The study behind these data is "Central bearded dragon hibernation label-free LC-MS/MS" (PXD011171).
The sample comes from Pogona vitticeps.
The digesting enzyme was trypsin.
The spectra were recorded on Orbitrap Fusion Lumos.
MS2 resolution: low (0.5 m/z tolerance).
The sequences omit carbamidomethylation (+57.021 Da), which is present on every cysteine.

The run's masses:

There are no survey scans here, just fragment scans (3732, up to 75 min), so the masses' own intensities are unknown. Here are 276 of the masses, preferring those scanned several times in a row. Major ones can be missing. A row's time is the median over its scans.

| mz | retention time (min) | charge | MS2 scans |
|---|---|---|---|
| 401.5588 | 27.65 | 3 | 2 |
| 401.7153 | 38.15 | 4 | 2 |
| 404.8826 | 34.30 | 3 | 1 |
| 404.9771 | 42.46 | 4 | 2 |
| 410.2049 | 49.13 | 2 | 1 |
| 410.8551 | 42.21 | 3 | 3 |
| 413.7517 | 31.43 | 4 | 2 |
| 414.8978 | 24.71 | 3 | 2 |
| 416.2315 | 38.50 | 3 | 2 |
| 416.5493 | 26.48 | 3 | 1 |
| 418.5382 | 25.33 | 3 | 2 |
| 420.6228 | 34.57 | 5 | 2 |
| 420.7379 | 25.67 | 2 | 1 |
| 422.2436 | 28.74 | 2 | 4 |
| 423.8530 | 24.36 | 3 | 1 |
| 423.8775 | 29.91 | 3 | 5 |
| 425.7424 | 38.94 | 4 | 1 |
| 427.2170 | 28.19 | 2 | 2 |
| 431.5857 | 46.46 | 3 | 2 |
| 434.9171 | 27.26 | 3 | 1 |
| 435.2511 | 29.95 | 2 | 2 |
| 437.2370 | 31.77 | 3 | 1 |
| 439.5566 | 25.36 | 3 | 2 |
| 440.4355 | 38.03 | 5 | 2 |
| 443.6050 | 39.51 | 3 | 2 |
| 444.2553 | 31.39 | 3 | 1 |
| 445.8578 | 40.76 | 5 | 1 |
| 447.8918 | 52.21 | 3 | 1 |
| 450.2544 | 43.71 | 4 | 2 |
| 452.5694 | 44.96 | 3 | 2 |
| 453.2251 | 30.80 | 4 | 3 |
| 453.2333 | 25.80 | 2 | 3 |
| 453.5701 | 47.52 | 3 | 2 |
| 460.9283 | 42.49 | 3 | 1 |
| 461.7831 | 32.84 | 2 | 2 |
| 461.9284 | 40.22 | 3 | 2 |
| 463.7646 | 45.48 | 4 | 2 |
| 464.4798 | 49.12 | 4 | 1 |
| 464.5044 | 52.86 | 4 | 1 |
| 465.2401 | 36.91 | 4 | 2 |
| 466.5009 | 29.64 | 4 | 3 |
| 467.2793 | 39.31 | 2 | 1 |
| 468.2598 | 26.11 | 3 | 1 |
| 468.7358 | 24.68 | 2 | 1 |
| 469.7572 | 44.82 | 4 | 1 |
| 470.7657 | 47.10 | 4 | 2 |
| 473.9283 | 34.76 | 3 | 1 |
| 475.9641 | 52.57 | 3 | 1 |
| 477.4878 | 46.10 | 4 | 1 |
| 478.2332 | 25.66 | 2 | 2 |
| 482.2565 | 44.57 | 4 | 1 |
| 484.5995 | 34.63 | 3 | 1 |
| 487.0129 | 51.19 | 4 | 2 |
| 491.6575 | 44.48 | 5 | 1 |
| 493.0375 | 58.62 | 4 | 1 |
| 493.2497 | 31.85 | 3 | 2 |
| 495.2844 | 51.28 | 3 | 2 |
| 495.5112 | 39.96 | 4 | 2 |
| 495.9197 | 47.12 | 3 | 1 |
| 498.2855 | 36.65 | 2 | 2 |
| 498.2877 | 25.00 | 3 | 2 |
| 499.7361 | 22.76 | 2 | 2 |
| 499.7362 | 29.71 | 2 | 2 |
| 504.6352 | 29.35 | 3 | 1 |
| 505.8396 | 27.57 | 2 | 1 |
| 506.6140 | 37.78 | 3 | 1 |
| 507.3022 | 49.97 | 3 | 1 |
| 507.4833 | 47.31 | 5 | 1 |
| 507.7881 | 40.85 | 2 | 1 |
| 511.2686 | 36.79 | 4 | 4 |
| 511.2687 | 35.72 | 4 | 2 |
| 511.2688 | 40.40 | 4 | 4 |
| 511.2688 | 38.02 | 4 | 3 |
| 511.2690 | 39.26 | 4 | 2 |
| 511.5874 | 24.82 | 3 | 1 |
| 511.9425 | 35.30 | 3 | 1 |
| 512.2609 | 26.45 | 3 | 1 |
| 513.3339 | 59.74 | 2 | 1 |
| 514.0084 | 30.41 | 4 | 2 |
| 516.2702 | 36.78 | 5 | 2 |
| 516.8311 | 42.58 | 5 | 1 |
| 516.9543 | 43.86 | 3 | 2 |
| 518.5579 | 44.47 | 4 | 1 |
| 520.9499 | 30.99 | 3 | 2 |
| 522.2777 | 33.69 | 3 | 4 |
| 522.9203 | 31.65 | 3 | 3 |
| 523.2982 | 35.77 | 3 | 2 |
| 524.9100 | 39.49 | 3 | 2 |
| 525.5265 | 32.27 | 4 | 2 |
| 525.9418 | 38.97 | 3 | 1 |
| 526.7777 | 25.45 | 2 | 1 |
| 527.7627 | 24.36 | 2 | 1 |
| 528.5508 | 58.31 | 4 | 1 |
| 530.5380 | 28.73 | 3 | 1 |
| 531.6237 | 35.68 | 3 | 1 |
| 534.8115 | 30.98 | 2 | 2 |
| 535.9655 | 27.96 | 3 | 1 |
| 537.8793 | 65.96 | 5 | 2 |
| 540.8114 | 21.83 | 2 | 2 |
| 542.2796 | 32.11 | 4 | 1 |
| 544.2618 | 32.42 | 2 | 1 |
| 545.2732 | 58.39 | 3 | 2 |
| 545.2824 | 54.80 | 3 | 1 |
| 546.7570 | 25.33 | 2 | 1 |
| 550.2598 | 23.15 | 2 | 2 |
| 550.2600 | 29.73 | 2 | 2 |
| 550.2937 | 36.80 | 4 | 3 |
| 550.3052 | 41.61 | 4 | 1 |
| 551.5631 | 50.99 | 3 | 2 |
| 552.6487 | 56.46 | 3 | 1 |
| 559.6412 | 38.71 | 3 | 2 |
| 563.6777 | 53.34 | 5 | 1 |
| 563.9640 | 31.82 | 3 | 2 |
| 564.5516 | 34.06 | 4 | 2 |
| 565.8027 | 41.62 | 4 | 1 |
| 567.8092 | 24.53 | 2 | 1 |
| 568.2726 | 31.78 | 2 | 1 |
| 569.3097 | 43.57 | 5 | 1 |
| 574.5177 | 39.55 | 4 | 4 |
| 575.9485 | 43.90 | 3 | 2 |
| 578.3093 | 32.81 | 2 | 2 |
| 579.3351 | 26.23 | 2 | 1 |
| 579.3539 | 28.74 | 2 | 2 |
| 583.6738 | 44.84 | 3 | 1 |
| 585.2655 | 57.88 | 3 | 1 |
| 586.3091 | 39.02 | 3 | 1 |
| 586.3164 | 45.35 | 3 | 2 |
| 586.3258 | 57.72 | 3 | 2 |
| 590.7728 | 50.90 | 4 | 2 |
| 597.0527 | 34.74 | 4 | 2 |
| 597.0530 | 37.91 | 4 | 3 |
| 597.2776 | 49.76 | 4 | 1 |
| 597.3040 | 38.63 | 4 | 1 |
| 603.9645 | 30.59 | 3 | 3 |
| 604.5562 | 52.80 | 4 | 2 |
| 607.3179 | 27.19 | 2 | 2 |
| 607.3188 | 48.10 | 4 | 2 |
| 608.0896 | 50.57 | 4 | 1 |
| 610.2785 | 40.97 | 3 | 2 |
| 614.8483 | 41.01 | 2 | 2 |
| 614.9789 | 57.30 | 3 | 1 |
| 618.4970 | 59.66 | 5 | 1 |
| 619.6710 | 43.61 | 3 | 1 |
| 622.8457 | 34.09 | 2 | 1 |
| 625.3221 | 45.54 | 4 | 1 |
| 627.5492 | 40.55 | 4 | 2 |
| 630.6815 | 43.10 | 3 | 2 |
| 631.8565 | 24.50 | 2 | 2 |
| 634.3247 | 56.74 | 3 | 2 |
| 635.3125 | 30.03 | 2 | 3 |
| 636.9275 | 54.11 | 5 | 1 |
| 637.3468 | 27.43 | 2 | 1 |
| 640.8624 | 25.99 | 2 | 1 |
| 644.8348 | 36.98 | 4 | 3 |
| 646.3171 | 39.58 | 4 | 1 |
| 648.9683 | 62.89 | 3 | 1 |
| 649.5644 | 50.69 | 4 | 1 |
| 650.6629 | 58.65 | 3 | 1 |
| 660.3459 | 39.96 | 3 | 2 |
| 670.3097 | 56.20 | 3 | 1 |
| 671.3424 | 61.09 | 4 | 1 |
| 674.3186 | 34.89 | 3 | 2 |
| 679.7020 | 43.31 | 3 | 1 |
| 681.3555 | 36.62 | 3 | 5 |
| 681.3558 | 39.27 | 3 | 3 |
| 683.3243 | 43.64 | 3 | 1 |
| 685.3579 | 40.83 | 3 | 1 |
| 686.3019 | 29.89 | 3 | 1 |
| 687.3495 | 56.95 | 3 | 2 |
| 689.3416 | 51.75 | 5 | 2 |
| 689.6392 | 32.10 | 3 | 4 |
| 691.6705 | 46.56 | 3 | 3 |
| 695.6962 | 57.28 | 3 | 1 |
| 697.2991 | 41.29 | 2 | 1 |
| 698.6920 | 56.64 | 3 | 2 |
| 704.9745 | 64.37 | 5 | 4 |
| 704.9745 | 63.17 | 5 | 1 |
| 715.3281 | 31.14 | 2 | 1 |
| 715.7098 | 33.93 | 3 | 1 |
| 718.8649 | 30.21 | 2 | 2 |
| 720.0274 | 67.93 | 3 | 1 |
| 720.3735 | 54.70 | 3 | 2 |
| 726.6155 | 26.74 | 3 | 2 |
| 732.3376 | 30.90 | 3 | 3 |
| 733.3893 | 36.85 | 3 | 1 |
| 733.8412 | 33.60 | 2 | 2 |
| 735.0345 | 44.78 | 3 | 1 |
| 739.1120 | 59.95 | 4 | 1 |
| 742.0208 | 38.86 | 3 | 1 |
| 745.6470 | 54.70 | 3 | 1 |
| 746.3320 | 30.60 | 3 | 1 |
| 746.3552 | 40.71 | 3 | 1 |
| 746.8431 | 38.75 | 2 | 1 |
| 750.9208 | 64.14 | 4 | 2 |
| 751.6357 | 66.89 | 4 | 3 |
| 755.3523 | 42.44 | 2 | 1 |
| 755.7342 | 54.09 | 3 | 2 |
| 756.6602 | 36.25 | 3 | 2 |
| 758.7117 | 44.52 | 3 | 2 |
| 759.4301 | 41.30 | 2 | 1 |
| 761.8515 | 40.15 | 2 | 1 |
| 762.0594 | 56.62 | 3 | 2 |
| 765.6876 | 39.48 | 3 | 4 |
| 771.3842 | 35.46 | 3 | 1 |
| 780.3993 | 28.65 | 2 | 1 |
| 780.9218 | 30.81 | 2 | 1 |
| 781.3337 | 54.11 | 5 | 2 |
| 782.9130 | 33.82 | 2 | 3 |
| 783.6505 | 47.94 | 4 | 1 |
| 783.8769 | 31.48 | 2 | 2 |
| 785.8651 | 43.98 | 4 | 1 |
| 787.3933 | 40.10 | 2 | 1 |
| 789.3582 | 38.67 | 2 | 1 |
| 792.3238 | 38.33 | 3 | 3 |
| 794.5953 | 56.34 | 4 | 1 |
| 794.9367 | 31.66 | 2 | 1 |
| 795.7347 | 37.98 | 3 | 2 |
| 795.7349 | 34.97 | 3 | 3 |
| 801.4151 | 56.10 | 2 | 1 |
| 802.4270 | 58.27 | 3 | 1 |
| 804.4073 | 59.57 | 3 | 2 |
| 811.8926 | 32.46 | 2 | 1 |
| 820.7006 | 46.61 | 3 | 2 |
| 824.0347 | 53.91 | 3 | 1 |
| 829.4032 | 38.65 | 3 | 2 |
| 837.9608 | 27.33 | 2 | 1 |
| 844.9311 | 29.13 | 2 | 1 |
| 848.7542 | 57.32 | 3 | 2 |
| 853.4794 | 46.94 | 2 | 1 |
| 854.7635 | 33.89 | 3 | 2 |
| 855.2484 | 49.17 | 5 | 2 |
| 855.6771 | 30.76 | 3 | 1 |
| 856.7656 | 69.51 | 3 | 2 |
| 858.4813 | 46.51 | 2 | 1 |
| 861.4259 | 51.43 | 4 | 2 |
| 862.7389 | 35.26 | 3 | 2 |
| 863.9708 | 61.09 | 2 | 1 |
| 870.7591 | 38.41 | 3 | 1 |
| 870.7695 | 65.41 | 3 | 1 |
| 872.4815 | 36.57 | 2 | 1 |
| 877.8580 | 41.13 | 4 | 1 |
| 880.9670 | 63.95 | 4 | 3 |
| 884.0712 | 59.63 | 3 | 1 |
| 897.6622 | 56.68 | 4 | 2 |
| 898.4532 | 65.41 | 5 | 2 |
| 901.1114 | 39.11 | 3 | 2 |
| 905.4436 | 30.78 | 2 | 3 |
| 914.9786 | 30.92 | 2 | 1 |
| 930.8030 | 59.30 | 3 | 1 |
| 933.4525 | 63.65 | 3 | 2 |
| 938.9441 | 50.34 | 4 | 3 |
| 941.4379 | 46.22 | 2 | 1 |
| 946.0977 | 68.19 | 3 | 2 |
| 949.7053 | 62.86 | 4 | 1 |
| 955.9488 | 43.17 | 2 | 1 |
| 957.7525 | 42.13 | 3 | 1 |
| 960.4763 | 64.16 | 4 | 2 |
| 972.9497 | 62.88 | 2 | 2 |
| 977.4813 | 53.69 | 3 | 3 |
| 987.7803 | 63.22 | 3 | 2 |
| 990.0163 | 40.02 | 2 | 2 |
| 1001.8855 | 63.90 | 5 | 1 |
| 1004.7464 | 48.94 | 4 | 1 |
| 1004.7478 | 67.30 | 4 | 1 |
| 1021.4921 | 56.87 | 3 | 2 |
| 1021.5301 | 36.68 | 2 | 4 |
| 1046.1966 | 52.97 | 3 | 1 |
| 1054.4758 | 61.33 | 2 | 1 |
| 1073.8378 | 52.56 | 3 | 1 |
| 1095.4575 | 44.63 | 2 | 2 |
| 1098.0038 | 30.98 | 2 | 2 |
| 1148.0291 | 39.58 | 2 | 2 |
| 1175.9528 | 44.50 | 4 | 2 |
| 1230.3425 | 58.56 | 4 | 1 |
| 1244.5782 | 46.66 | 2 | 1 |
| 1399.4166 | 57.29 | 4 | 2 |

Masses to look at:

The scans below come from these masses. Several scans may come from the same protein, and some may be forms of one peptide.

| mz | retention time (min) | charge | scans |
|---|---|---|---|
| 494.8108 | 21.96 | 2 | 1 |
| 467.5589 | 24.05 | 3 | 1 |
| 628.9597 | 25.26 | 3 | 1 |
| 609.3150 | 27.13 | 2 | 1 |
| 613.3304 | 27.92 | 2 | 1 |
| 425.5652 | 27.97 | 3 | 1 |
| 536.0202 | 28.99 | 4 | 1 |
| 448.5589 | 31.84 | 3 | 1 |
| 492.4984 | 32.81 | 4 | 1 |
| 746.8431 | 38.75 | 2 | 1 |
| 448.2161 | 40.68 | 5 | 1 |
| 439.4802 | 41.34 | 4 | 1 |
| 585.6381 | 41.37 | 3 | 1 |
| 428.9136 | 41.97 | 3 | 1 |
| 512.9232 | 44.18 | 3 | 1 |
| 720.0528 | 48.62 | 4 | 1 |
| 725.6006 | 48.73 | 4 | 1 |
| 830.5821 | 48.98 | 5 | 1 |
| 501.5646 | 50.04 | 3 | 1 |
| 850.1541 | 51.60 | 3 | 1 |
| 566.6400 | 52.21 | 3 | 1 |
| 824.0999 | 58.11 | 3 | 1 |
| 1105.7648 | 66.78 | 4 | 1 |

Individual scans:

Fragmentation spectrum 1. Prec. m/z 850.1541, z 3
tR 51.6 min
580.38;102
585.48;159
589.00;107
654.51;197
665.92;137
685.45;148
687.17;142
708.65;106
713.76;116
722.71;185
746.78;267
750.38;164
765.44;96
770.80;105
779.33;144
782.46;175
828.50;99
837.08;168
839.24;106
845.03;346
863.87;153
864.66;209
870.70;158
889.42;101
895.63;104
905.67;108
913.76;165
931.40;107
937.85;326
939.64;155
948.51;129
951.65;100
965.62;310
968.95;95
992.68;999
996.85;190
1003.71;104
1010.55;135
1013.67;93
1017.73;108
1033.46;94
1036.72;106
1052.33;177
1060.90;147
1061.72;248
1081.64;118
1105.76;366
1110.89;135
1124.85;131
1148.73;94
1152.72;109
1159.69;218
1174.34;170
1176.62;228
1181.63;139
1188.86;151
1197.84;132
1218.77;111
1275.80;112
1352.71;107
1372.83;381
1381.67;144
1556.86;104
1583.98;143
Leading candidate: QRPKAGQAQPNPGILPIQPALTPR
Certainty: fairly confident
Protein: AP2-associated protein kinase 1 isoform X2 (AAK1, A0ABM5EP56)
Ion assignments:
  589.00 b11++
  654.51 y6
  665.92 b13++
  687.17 y13++
  722.71 b14++
  765.44 y7-NH3
  782.46 y7
  895.63 y8
  948.51 b9-NH3 or b18++
  965.62 b9
  992.68 y9
  996.85 b19++
  1105.76 y10
  1176.62 b11
  1218.77 y11
  1275.80 y12
  1372.83 y13
  1556.86 b15
  1583.98 y15

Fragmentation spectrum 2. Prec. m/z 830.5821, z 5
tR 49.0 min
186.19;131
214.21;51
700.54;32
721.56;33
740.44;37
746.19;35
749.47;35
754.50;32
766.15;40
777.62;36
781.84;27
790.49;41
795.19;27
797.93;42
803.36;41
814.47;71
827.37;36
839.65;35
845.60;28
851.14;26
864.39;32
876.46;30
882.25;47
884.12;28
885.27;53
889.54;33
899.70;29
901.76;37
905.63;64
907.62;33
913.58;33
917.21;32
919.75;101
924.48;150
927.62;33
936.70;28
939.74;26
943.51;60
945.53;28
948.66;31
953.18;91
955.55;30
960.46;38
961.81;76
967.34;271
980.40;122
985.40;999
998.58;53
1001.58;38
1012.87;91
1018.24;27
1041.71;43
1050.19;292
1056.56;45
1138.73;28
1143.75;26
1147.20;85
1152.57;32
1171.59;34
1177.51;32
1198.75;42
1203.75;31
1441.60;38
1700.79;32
Leading candidate: unknown

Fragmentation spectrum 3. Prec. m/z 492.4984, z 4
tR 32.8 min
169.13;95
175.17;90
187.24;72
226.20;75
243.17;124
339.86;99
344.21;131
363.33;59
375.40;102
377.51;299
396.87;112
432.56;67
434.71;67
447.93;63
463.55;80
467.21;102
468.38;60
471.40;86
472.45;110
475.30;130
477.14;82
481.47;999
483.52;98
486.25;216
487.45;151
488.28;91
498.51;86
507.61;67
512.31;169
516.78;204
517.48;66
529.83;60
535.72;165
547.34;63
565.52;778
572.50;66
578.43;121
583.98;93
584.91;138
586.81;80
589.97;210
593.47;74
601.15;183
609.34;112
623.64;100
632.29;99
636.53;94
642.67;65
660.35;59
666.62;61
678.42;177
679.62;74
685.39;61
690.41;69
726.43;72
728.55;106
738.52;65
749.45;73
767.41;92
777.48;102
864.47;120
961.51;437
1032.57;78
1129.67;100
Leading candidate: NQTPAPSAAPAPSSSKYHR
Certainty: confident
Protein: Disco-interacting protein 2 homolog B isoform X1 (DIP2B, A0ABM5FNM4)
Ion assignments:
  175.17 y1
  226.20 b2-NH3
  243.17 b2
  344.21 b3
  377.51 y10+++
  475.30 y3
  481.47 y8++
  486.25 y14+++
  512.31 b5
  516.78 y9++
  565.52 y10++
  586.81 b13-H2O++
  601.15 y11++
  609.34 b6
  636.53 y12++
  678.42 b7-H2O
  679.62 b7-H2O isotope
  690.41 y5
  728.55 y14++
  749.45 b8-H2O
  767.41 b8
  777.48 y6
  864.47 y7
  961.51 y8
  1032.57 y9
  1129.67 y10

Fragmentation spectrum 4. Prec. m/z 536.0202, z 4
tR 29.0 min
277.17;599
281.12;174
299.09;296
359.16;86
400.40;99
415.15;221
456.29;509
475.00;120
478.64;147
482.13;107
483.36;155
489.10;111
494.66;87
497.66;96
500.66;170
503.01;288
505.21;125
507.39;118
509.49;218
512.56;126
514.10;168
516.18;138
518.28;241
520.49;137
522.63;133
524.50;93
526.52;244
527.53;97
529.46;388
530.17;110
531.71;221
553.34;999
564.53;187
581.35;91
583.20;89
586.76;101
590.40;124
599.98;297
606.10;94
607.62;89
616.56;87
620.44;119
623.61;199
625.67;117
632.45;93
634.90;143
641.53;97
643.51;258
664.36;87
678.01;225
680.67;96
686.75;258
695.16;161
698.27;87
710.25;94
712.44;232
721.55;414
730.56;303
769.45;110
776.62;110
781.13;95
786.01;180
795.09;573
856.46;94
Leading candidate: none found

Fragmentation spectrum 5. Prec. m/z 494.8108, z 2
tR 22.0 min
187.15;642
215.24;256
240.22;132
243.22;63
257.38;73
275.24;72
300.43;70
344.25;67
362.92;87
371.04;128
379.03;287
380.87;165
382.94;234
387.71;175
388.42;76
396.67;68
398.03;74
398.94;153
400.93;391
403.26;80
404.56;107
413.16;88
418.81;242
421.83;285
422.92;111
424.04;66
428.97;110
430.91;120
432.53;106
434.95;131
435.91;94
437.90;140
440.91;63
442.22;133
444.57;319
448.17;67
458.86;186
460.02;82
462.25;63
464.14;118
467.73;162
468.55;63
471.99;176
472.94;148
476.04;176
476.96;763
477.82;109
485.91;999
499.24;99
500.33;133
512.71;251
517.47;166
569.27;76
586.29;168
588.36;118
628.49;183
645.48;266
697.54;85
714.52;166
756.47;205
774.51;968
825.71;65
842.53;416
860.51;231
Leading candidate: unassigned

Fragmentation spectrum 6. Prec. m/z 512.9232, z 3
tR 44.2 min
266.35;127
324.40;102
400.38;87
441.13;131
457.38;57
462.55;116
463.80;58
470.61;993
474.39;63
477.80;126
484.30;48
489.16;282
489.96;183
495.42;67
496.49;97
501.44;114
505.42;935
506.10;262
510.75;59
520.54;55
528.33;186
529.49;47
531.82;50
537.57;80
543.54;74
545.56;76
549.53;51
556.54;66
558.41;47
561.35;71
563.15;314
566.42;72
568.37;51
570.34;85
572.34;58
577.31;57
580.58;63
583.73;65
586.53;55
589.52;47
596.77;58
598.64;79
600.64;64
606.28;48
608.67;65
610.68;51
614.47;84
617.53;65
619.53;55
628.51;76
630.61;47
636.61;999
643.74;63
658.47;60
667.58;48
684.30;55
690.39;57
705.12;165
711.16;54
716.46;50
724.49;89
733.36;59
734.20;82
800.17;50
Leading candidate: AGHFDERYVLSSR
Certainty: confident
Protein: Creatine kinase U-type, mitochondrial (CKMT1A, A0ABM5EZ09)
Ion assignments:
  266.35 b3
  441.13 y7++
  462.55 y4
  470.61 y11+++
  489.16 b8++
  496.49 y8-H2O++
  505.42 y8++
  528.33 b5
  529.49 b5 isotope
  563.15 y9++
  636.61 y10++
  705.12 y11++
  724.49 y6

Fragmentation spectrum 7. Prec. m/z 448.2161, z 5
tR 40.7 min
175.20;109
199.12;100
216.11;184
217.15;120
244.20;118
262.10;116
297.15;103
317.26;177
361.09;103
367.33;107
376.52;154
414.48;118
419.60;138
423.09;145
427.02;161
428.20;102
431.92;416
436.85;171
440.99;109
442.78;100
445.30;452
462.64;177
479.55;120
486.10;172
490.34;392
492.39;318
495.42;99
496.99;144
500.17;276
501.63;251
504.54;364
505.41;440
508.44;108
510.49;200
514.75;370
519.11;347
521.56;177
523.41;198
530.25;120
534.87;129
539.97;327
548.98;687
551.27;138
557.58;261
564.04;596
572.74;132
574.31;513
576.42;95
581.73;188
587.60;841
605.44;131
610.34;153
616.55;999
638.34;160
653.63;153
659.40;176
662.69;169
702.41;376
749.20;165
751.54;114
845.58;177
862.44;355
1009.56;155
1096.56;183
Leading candidate: FNESAADRHISFCKEQAAR
Certainty: confident
Protein: Zinc finger C2HC domain-containing protein 1A (ZC2HC1A, A0ABM5GBY0)
Ion assignments:
  175.20 y1
  244.20 b2-H2O
  262.10 b2
  317.26 y3
  431.92 y7++
  445.30 y4
  505.41 y8++
  514.75 b9++
  539.97 y13+++ or y9-H2O++
  548.98 y9++
  564.04 y14+++
  574.31 y5
  587.60 y15+++
  605.44 y10++
  616.55 y16+++
  702.41 y6
  862.44 y7
  1009.56 y8
  1096.56 y9

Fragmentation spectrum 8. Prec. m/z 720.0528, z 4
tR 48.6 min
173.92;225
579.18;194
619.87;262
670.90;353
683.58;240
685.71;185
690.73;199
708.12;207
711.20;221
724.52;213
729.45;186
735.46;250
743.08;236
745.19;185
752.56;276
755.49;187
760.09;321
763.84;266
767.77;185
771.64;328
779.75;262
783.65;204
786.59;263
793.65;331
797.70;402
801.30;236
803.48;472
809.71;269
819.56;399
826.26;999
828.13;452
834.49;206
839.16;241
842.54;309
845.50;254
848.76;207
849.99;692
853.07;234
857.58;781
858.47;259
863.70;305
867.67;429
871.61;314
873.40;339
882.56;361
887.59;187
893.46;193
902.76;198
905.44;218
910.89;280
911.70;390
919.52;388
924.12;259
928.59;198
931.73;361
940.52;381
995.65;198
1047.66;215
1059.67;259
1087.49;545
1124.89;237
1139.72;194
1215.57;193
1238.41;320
Leading candidate: FCYECGAKYPVESAKFCCECGVR
Certainty: confident
Protein: Zinc finger C2HC domain-containing protein 1A (ZC2HC1A, A0ABM5GBY0)
Ion assignments:
  760.09 y19+++ or b5
  801.30 y13++
  803.48 y20+++
  849.99 y14++ or b20+++
  857.58 y21+++
  910.89 y22+++
  931.73 y15++
  940.52 y7
  995.65 y16++
  1059.67 y18++
  1087.49 y8
  1139.72 y19++
  1215.57 y9

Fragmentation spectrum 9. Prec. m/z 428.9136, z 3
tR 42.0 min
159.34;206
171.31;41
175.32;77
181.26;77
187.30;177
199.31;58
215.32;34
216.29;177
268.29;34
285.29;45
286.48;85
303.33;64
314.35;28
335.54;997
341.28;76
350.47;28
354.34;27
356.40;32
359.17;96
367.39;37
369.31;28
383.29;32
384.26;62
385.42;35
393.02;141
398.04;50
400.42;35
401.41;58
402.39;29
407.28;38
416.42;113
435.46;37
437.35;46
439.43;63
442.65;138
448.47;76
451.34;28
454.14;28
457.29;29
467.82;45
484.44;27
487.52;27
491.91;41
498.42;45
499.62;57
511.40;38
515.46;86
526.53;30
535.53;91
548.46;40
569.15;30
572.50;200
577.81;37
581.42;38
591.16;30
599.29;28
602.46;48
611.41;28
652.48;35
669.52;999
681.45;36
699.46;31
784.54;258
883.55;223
Leading candidate: SQSVVDPGVLKR
Certainty: confident
Protein: Clavesin-2 (CLVS2, A0A6J0TUJ8)
Ion assignments:
  175.32 y1
  216.29 b2
  335.54 y6++
  393.02 y7++
  416.42 y3
  442.65 y8++
  498.42 y4-NH3
  515.46 y4
  535.53 y10++
  572.50 y5
  669.52 y6
  784.54 y7
  883.55 y8

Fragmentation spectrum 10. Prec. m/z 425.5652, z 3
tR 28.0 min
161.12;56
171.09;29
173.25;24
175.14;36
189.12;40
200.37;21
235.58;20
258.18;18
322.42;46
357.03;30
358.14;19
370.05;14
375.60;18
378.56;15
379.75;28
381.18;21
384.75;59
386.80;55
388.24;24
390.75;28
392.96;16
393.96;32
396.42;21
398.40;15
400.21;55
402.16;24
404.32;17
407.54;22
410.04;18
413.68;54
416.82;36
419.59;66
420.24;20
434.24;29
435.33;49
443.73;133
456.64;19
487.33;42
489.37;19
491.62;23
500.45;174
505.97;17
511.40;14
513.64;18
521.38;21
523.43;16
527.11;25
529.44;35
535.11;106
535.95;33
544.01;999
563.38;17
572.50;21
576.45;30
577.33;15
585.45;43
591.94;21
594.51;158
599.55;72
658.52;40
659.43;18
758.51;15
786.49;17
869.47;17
Leading candidate: TSSSSLPGRLNR
Certainty: confident
Protein: Transmembrane protein 201 isoform X1 (TMEM201, A0A6J0SSF8)
Ion assignments:
  161.12 a2
  171.09 b2-H2O
  175.14 y1
  189.12 b2
  402.16 y3
  500.45 y9++
  535.11 y10-H2O++ or y10-NH3++
  544.01 y10++

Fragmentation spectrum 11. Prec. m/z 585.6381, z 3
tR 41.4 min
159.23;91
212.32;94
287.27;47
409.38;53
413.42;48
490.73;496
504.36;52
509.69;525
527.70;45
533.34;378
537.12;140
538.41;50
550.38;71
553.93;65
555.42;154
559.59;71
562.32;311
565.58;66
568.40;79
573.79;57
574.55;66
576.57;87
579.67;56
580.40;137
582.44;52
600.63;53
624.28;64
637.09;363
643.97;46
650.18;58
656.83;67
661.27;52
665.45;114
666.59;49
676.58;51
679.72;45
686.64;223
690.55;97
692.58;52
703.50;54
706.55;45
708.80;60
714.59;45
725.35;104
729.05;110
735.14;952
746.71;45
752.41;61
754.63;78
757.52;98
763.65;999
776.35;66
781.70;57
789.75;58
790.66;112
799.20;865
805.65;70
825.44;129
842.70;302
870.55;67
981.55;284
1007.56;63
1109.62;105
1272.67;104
Leading candidate: ASAGPVYKGVCKQFSR
Certainty: confident
Protein: Cold shock domain-containing protein C2 isoform X1 (CSDC2, A0A6J0T4J4)
Ion assignments:
  159.23 b2
  287.27 b4
  409.38 y3
  413.42 y6++
  509.69 y13+++
  533.34 y14+++
  555.42 y9++
  562.32 y15+++
  637.09 y10++
  665.45 y5
  666.59 y5 isotope
  686.64 y11++
  735.14 y12++
  763.65 y13++
  790.66 y14-NH3++ or b15++
  799.20 y14++
  825.44 y6
  842.70 y15++
  981.55 y8
  1109.62 y9
  1272.67 y10

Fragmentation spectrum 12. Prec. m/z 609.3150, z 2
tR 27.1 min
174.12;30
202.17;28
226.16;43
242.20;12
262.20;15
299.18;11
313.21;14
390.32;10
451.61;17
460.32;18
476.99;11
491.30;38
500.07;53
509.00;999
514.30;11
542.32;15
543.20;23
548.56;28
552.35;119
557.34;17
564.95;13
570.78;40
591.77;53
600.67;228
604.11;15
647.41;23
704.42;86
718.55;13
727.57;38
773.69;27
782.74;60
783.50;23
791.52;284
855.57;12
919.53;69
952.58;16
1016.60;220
Leading candidate: NSPQSGGSLKSR
Certainty: confident
Protein: Zinc finger C2HC domain-containing protein 1A (ZC2HC1A, A0ABM5GBY0)
Ion assignments:
  174.12 a2
  202.17 b2
  262.20 y2
  299.18 b3
  390.32 y3
  509.00 y10++
  514.30 b5
  552.35 y11++
  600.67 precursor-H2O++
  647.41 y6
  704.42 y7
  791.52 y8
  919.53 y9
  1016.60 y10

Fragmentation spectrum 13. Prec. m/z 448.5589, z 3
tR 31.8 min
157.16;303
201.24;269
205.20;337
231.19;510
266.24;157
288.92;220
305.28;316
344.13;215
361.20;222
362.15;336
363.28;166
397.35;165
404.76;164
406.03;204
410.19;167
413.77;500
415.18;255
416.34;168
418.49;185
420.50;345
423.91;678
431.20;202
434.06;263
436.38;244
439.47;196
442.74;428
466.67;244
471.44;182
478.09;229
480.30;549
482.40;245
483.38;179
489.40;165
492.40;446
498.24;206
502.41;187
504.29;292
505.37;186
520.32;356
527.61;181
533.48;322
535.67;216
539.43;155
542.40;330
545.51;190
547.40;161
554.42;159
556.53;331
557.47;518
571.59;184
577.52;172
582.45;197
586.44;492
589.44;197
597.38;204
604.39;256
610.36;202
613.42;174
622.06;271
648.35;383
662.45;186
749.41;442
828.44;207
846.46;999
Leading candidate: TMKHPTDLDASK
Certainty: confident
Protein: Creatine kinase U-type, mitochondrial (CKMT1A, A0ABM5EZ09)
Ion assignments:
  205.20 a2
  305.28 y3
  361.20 b3
  423.91 y8++
  442.74 precursor-H2O+++
  480.30 b4-H2O
  492.40 y9++
  498.24 b4
  520.32 b9++
  533.48 y5
  556.53 y10++
  622.06 y11++
  648.35 y6
  749.41 y7
  846.46 y8

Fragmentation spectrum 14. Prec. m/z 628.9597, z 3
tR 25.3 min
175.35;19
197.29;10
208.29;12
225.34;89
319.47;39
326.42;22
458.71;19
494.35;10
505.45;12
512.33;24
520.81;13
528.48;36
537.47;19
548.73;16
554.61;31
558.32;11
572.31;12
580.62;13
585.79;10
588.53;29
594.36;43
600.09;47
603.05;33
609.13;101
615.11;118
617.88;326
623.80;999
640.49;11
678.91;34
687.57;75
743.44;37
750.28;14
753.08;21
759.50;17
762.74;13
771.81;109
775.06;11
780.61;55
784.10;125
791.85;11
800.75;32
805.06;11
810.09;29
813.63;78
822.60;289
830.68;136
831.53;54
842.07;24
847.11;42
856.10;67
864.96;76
Leading candidate: SHTGEGSRSRSHTGEGSR
Certainty: confident
Protein: Protein NDRG1 isoform X1 (NDRG1, A0ABM5GCS0)
Ion assignments:
  225.34 b2
  319.47 y3
  326.42 b3
  512.33 b5
  588.53 y6-H2O
  687.57 y13++
  771.81 y15-H2O++
  780.61 y15++
  784.10 b15++
  813.63 y8-NH3
  830.68 y8
  831.53 y8 isotope
  847.11 b17-H2O++
  856.10 b17++

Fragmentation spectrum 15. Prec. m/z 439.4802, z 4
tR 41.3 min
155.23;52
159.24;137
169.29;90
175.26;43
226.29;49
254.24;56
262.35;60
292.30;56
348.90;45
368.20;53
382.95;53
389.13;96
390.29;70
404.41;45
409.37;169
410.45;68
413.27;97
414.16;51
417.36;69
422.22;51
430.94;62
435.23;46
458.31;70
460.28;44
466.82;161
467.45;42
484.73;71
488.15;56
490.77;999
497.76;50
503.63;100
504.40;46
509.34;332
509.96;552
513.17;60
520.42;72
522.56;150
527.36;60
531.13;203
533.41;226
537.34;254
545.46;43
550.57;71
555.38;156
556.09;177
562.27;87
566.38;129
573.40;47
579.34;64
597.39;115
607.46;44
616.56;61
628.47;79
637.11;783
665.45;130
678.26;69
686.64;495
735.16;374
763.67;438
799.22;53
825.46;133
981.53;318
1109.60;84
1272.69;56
The same neutral mass as scan 11, at another charge and at about the same time. The peaks in common include scan 11's y10++, y11++, y12++, y13++, y13+++, y14++, y14+++ and y15+++.
Leading candidate: ASAGPVYKGVCKQFSR
Certainty: confident
Protein: Cold shock domain-containing protein C2 isoform X1 (CSDC2, A0A6J0T4J4)
Ion assignments:
  159.24 b2
  175.26 y1
  262.35 y2
  409.37 y3
  413.27 y6++
  503.63 y13-H2O+++ or y13-NH3+++
  509.34 y13+++
  533.41 y14+++
  537.34 y4
  555.38 y9++
  562.27 y15+++
  637.11 y10++
  665.45 y5
  686.64 y11++
  735.16 y12++
  763.67 y13++
  799.22 y14++
  825.46 y6
  981.53 y8
  1109.60 y9
  1272.69 y10

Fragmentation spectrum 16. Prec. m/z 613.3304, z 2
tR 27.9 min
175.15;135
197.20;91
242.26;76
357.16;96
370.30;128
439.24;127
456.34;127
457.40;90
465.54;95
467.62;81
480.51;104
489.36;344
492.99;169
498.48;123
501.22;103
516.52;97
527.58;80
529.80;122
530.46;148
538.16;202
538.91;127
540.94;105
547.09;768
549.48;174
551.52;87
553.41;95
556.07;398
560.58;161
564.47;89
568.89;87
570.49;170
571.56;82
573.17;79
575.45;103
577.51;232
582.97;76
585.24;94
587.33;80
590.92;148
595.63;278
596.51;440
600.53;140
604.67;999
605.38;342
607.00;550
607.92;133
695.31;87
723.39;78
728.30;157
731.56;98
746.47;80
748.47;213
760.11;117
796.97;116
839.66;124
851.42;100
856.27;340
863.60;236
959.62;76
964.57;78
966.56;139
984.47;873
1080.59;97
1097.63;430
Leading candidate: no peptide assigned

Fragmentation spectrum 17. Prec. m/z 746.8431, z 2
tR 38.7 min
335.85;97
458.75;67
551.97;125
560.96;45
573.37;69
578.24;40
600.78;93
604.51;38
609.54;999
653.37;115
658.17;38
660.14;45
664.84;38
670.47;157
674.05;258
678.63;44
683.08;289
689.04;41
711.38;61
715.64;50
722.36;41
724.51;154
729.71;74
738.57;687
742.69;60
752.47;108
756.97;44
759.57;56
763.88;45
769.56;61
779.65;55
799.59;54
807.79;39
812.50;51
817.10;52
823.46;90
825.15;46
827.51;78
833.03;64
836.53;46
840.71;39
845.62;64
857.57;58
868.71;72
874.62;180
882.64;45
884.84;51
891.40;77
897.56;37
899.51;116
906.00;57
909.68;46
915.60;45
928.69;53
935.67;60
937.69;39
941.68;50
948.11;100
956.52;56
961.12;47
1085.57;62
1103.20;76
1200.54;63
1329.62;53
Leading candidate: RRQNDVFGEDEQ
Certainty: confident
Protein: Rab GDP dissociation inhibitor (GDI1, A0A6J0TM46)
Ion assignments:
  551.97 b9++
  609.54 b10++
  653.37 b5-NH3
  670.47 b5
  674.05 b11++
  724.51 y6
  752.47 b6-NH3
  769.56 b6
  823.46 y7
  899.51 b7-NH3
  956.52 b8-NH3
  1085.57 b9-NH3
  1200.54 b10-NH3
  1329.62 b11-NH3

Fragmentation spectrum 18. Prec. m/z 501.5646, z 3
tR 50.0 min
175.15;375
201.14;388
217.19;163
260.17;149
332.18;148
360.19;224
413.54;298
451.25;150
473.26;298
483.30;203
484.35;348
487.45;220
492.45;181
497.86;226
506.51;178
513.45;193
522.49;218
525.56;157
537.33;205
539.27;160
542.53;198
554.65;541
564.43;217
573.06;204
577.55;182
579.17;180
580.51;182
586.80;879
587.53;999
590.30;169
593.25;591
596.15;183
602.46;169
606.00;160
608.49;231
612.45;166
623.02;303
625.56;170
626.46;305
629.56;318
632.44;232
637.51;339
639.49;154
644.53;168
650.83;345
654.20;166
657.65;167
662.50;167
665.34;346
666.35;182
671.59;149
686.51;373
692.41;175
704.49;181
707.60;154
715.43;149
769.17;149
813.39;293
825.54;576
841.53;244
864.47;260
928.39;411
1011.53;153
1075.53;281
Leading candidate: MAGAPFDFESM[Oxidation]KR
Certainty: confident
Protein: Rab GDP dissociation inhibitor (GDI1, A0A6J0TM46)
Ion assignments:
  175.15 y1
  260.17 b3
  537.33 y4
  586.80 y9++
  650.83 y11++
  686.51 y12++
  813.39 y6
  928.39 y7
  1075.53 y8

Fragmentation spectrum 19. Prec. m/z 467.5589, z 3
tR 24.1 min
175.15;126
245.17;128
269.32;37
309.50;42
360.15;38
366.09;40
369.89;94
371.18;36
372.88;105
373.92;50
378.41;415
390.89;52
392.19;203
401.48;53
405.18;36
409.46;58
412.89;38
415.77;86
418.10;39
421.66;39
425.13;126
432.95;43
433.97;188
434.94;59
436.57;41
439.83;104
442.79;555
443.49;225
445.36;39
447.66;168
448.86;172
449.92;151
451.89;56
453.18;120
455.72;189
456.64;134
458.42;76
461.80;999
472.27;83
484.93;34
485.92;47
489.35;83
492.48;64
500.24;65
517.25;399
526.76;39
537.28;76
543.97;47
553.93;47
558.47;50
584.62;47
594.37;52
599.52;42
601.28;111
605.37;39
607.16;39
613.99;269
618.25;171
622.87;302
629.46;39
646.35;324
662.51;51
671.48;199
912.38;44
Leading candidate: RGTSDEHEASRR
Certainty: confident
Protein: Multifunctional fusion protein (KATNAL1, A0A6J0T6T1)
Ion assignments:
  175.15 y1
  245.17 y4++
  378.41 y6++
  392.19 b7++
  415.77 y11+++
  433.97 y7-H2O++
  442.79 y7++
  447.66 b8-H2O++
  461.80 precursor-H2O+++
  472.27 y4-NH3
  489.35 y4
  517.25 b5
  543.97 y9++
  594.37 y10++
  601.28 y5-NH3
  613.99 b11++ or y11-H2O++
  618.25 y5
  622.87 y11++
  646.35 b6
  912.38 b8

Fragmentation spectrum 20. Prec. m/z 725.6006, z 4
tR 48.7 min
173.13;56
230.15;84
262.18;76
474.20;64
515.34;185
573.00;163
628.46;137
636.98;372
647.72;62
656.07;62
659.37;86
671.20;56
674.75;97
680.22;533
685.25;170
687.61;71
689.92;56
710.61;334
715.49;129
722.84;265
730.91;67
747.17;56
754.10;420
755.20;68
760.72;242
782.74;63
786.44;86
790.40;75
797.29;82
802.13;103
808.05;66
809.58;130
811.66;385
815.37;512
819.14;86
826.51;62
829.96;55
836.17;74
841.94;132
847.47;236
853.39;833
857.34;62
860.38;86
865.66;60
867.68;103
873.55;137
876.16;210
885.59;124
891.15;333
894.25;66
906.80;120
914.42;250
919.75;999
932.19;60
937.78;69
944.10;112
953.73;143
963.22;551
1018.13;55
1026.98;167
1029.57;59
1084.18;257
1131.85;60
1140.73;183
Leading candidate: AASLNYLNKSSEDSFQDSQGLRPESR
Certainty: confident
Protein: Kinesin light chain (KLC4, A0A6J0TZW0)
Ion assignments:
  230.15 b3
  262.18 y2
  515.34 y9++
  573.00 y10++
  636.98 y11++
  685.25 y18+++
  710.61 y12++
  715.49 b7-H2O
  754.10 y13++
  760.72 y20+++
  811.66 y14++
  815.37 y21+++
  847.47 b8
  853.39 y22+++
  876.16 y15++
  891.15 y23+++
  919.75 y16++
  963.22 y17++
  1018.13 y18-H2O++
  1026.98 y18++
  1029.57 y9
  1084.18 y19++
  1140.73 y20++

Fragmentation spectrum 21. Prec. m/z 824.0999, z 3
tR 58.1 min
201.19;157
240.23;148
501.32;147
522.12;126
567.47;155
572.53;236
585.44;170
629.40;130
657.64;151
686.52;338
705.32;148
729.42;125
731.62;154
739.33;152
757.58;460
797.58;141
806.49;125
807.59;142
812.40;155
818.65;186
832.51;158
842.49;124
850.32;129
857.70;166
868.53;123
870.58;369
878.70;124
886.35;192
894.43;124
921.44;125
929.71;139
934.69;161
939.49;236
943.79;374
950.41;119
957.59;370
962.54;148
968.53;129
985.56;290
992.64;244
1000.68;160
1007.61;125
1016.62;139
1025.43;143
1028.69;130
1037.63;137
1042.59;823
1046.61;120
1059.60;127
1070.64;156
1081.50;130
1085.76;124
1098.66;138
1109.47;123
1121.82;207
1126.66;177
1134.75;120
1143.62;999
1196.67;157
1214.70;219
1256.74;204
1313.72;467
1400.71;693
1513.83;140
Leading candidate: EVEKVTAEALSGLTGDLAGKYYR
Certainty: confident
Protein: Creatine kinase U-type, mitochondrial (CKMT1A, A0ABM5EZ09)
Ion assignments:
  201.19 a2
  501.32 y3
  522.12 y9++
  567.47 b5-H2O
  585.44 b5
  629.40 y4
  657.64 y12++ or b20+++
  686.52 y5 or b6
  757.58 y14++ or y6
  857.70 y16++ or b17++
  868.53 b8-H2O
  870.58 y7
  921.44 b19++
  934.69 y18-H2O++
  939.49 b9-H2O
  943.79 y18++
  957.59 b9
  968.53 y8-NH3
  985.56 y8
  1042.59 y9
  1070.64 b10
  1121.82 y21++
  1126.66 y10-NH3
  1143.62 y10
  1196.67 b12-H2O
  1214.70 b12
  1256.74 y11
  1313.72 y12
  1400.71 y13
  1513.83 y14

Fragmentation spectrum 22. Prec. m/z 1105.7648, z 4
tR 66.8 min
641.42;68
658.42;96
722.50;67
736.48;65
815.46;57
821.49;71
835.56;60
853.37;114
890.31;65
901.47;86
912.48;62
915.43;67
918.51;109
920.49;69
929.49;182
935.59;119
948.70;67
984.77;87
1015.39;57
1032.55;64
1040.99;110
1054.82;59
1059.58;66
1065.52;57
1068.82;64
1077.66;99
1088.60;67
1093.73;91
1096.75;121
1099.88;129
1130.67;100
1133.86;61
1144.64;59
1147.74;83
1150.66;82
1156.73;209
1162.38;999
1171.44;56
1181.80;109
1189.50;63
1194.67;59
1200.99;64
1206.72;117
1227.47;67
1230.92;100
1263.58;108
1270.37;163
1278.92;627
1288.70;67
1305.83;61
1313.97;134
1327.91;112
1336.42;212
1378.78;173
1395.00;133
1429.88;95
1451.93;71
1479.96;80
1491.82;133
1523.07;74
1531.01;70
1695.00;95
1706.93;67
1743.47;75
Leading candidate: TSQQNVYNPPDMSTWNPFDDDNFSKLTAEELLNKDFAK
Certainty: confident
Protein: AP2-associated protein kinase 1 isoform X2 (AAK1, A0ABM5EP56)
Ion assignments:
  641.42 b6-NH3
  658.42 b6
  722.50 y6
  821.49 b7
  835.56 y7
  853.37 y22+++
  935.59 b8
  948.70 y8
  984.77 y17++
  1032.55 b9
  1077.66 y9
  1099.88 y19++
  1162.38 y30+++
  1206.72 y10
  1230.92 y21++
  1270.37 y22-H2O++
  1278.92 y22++
  1336.42 y23++
  1378.78 y12
  1479.96 y25++
  1491.82 y13
  1695.00 y29++
  1706.93 y15
  1743.47 y30++

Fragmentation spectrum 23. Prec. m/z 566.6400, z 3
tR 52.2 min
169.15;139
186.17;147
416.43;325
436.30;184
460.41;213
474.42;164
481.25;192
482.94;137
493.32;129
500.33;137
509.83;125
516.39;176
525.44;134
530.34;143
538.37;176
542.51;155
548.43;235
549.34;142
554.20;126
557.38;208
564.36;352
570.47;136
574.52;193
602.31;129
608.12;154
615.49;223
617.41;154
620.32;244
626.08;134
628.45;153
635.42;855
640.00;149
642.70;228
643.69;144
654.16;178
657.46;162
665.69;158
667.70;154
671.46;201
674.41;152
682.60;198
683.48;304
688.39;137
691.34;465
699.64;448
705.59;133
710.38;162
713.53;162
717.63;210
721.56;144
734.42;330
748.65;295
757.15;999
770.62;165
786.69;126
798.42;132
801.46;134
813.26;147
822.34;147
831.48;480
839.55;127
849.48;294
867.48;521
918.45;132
Leading candidate: GQDIRIPSPVAQFRN
Certainty: confident
Protein: Creatine kinase U-type, mitochondrial (CKMT1A, A0ABM5EZ09)
Ion assignments:
  169.15 b2-NH3
  186.17 b2
  416.43 y7++
  436.30 y3
  482.94 b9++
  564.36 y4
  617.41 y5-H2O
  635.42 y5
  683.48 b6
  699.64 y12++
  705.59 b13++
  734.42 y6
  757.15 y13++
  831.48 y7
  849.48 b8-H2O
  867.48 b8
  918.45 y8

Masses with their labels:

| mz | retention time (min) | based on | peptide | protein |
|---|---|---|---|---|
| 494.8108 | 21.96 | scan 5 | unknown | - |
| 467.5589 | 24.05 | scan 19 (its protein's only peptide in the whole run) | RGTSDEHEASRR | KATNAL1 (rests on one peptide) |
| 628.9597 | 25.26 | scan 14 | SHTGEGSRSRSHTGEGSR | NDRG1 |
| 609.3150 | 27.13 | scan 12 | NSPQSGGSLKSR | ZC2HC1A |
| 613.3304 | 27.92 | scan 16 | unknown | - |
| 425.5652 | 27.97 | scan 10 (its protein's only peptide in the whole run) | TSSSSLPGRLNR | TMEM201 (rests on one peptide) |
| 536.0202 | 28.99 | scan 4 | unknown | - |
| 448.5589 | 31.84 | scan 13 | TMKHPTDLDASK | CKMT1A |
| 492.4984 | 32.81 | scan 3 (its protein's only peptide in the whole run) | NQTPAPSAAPAPSSSKYHR | DIP2B (rests on one peptide) |
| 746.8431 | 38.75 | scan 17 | RRQNDVFGEDEQ | GDI1 |
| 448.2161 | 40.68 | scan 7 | FNESAADRHISFCKEQAAR | ZC2HC1A |
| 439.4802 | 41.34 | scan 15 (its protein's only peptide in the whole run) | ASAGPVYKGVCKQFSR | CSDC2 (rests on one peptide) |
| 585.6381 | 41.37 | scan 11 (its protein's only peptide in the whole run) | ASAGPVYKGVCKQFSR | CSDC2 (rests on one peptide) |
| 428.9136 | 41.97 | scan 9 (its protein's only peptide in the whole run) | SQSVVDPGVLKR | CLVS2 (rests on one peptide) |
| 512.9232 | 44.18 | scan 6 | AGHFDERYVLSSR | CKMT1A |
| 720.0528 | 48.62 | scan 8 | FCYECGAKYPVESAKFCCECGVR | ZC2HC1A |
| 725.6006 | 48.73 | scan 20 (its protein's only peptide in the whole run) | AASLNYLNKSSEDSFQDSQGLRPESR | KLC4 (rests on one peptide) |
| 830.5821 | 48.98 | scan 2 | unknown | - |
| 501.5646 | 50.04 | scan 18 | MAGAPFDFESM[Oxidation]KR | GDI1 |
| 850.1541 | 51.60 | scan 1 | QRPKAGQAQPNPGILPIQPALTPR | AAK1 |
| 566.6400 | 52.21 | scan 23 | GQDIRIPSPVAQFRN | CKMT1A |
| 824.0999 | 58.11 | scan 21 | EVEKVTAEALSGLTGDLAGKYYR | CKMT1A |
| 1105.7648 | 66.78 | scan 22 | TSQQNVYNPPDMSTWNPFDDDNFSKLTAEELLNKDFAK | AAK1 |

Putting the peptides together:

- Scans 1 and 22: 2 peptides of AP2-associated protein kinase 1 isoform X2 (AAK1, A0ABM5EP56). These scans cover residues 369-392 and 683-720 of its 963 residues.
- Scans 6, 13, 21 and 23: 4 peptides of Creatine kinase U-type, mitochondrial (CKMT1A, A0ABM5EZ09). These scans cover residues 138-149, 152-164, 187-209 and 404-418 of its 418 residues.
- Scans 7, 8 and 12: 3 peptides of Zinc finger C2HC domain-containing protein 1A (ZC2HC1A, A0ABM5GBY0). These scans cover residues 129-147, 223-234 and 296-318 of its 322 residues.
- Scans 17 and 18: 2 peptides of Rab GDP dissociation inhibitor (GDI1, A0A6J0TM46). These scans cover residues 424-447 of its 447 residues.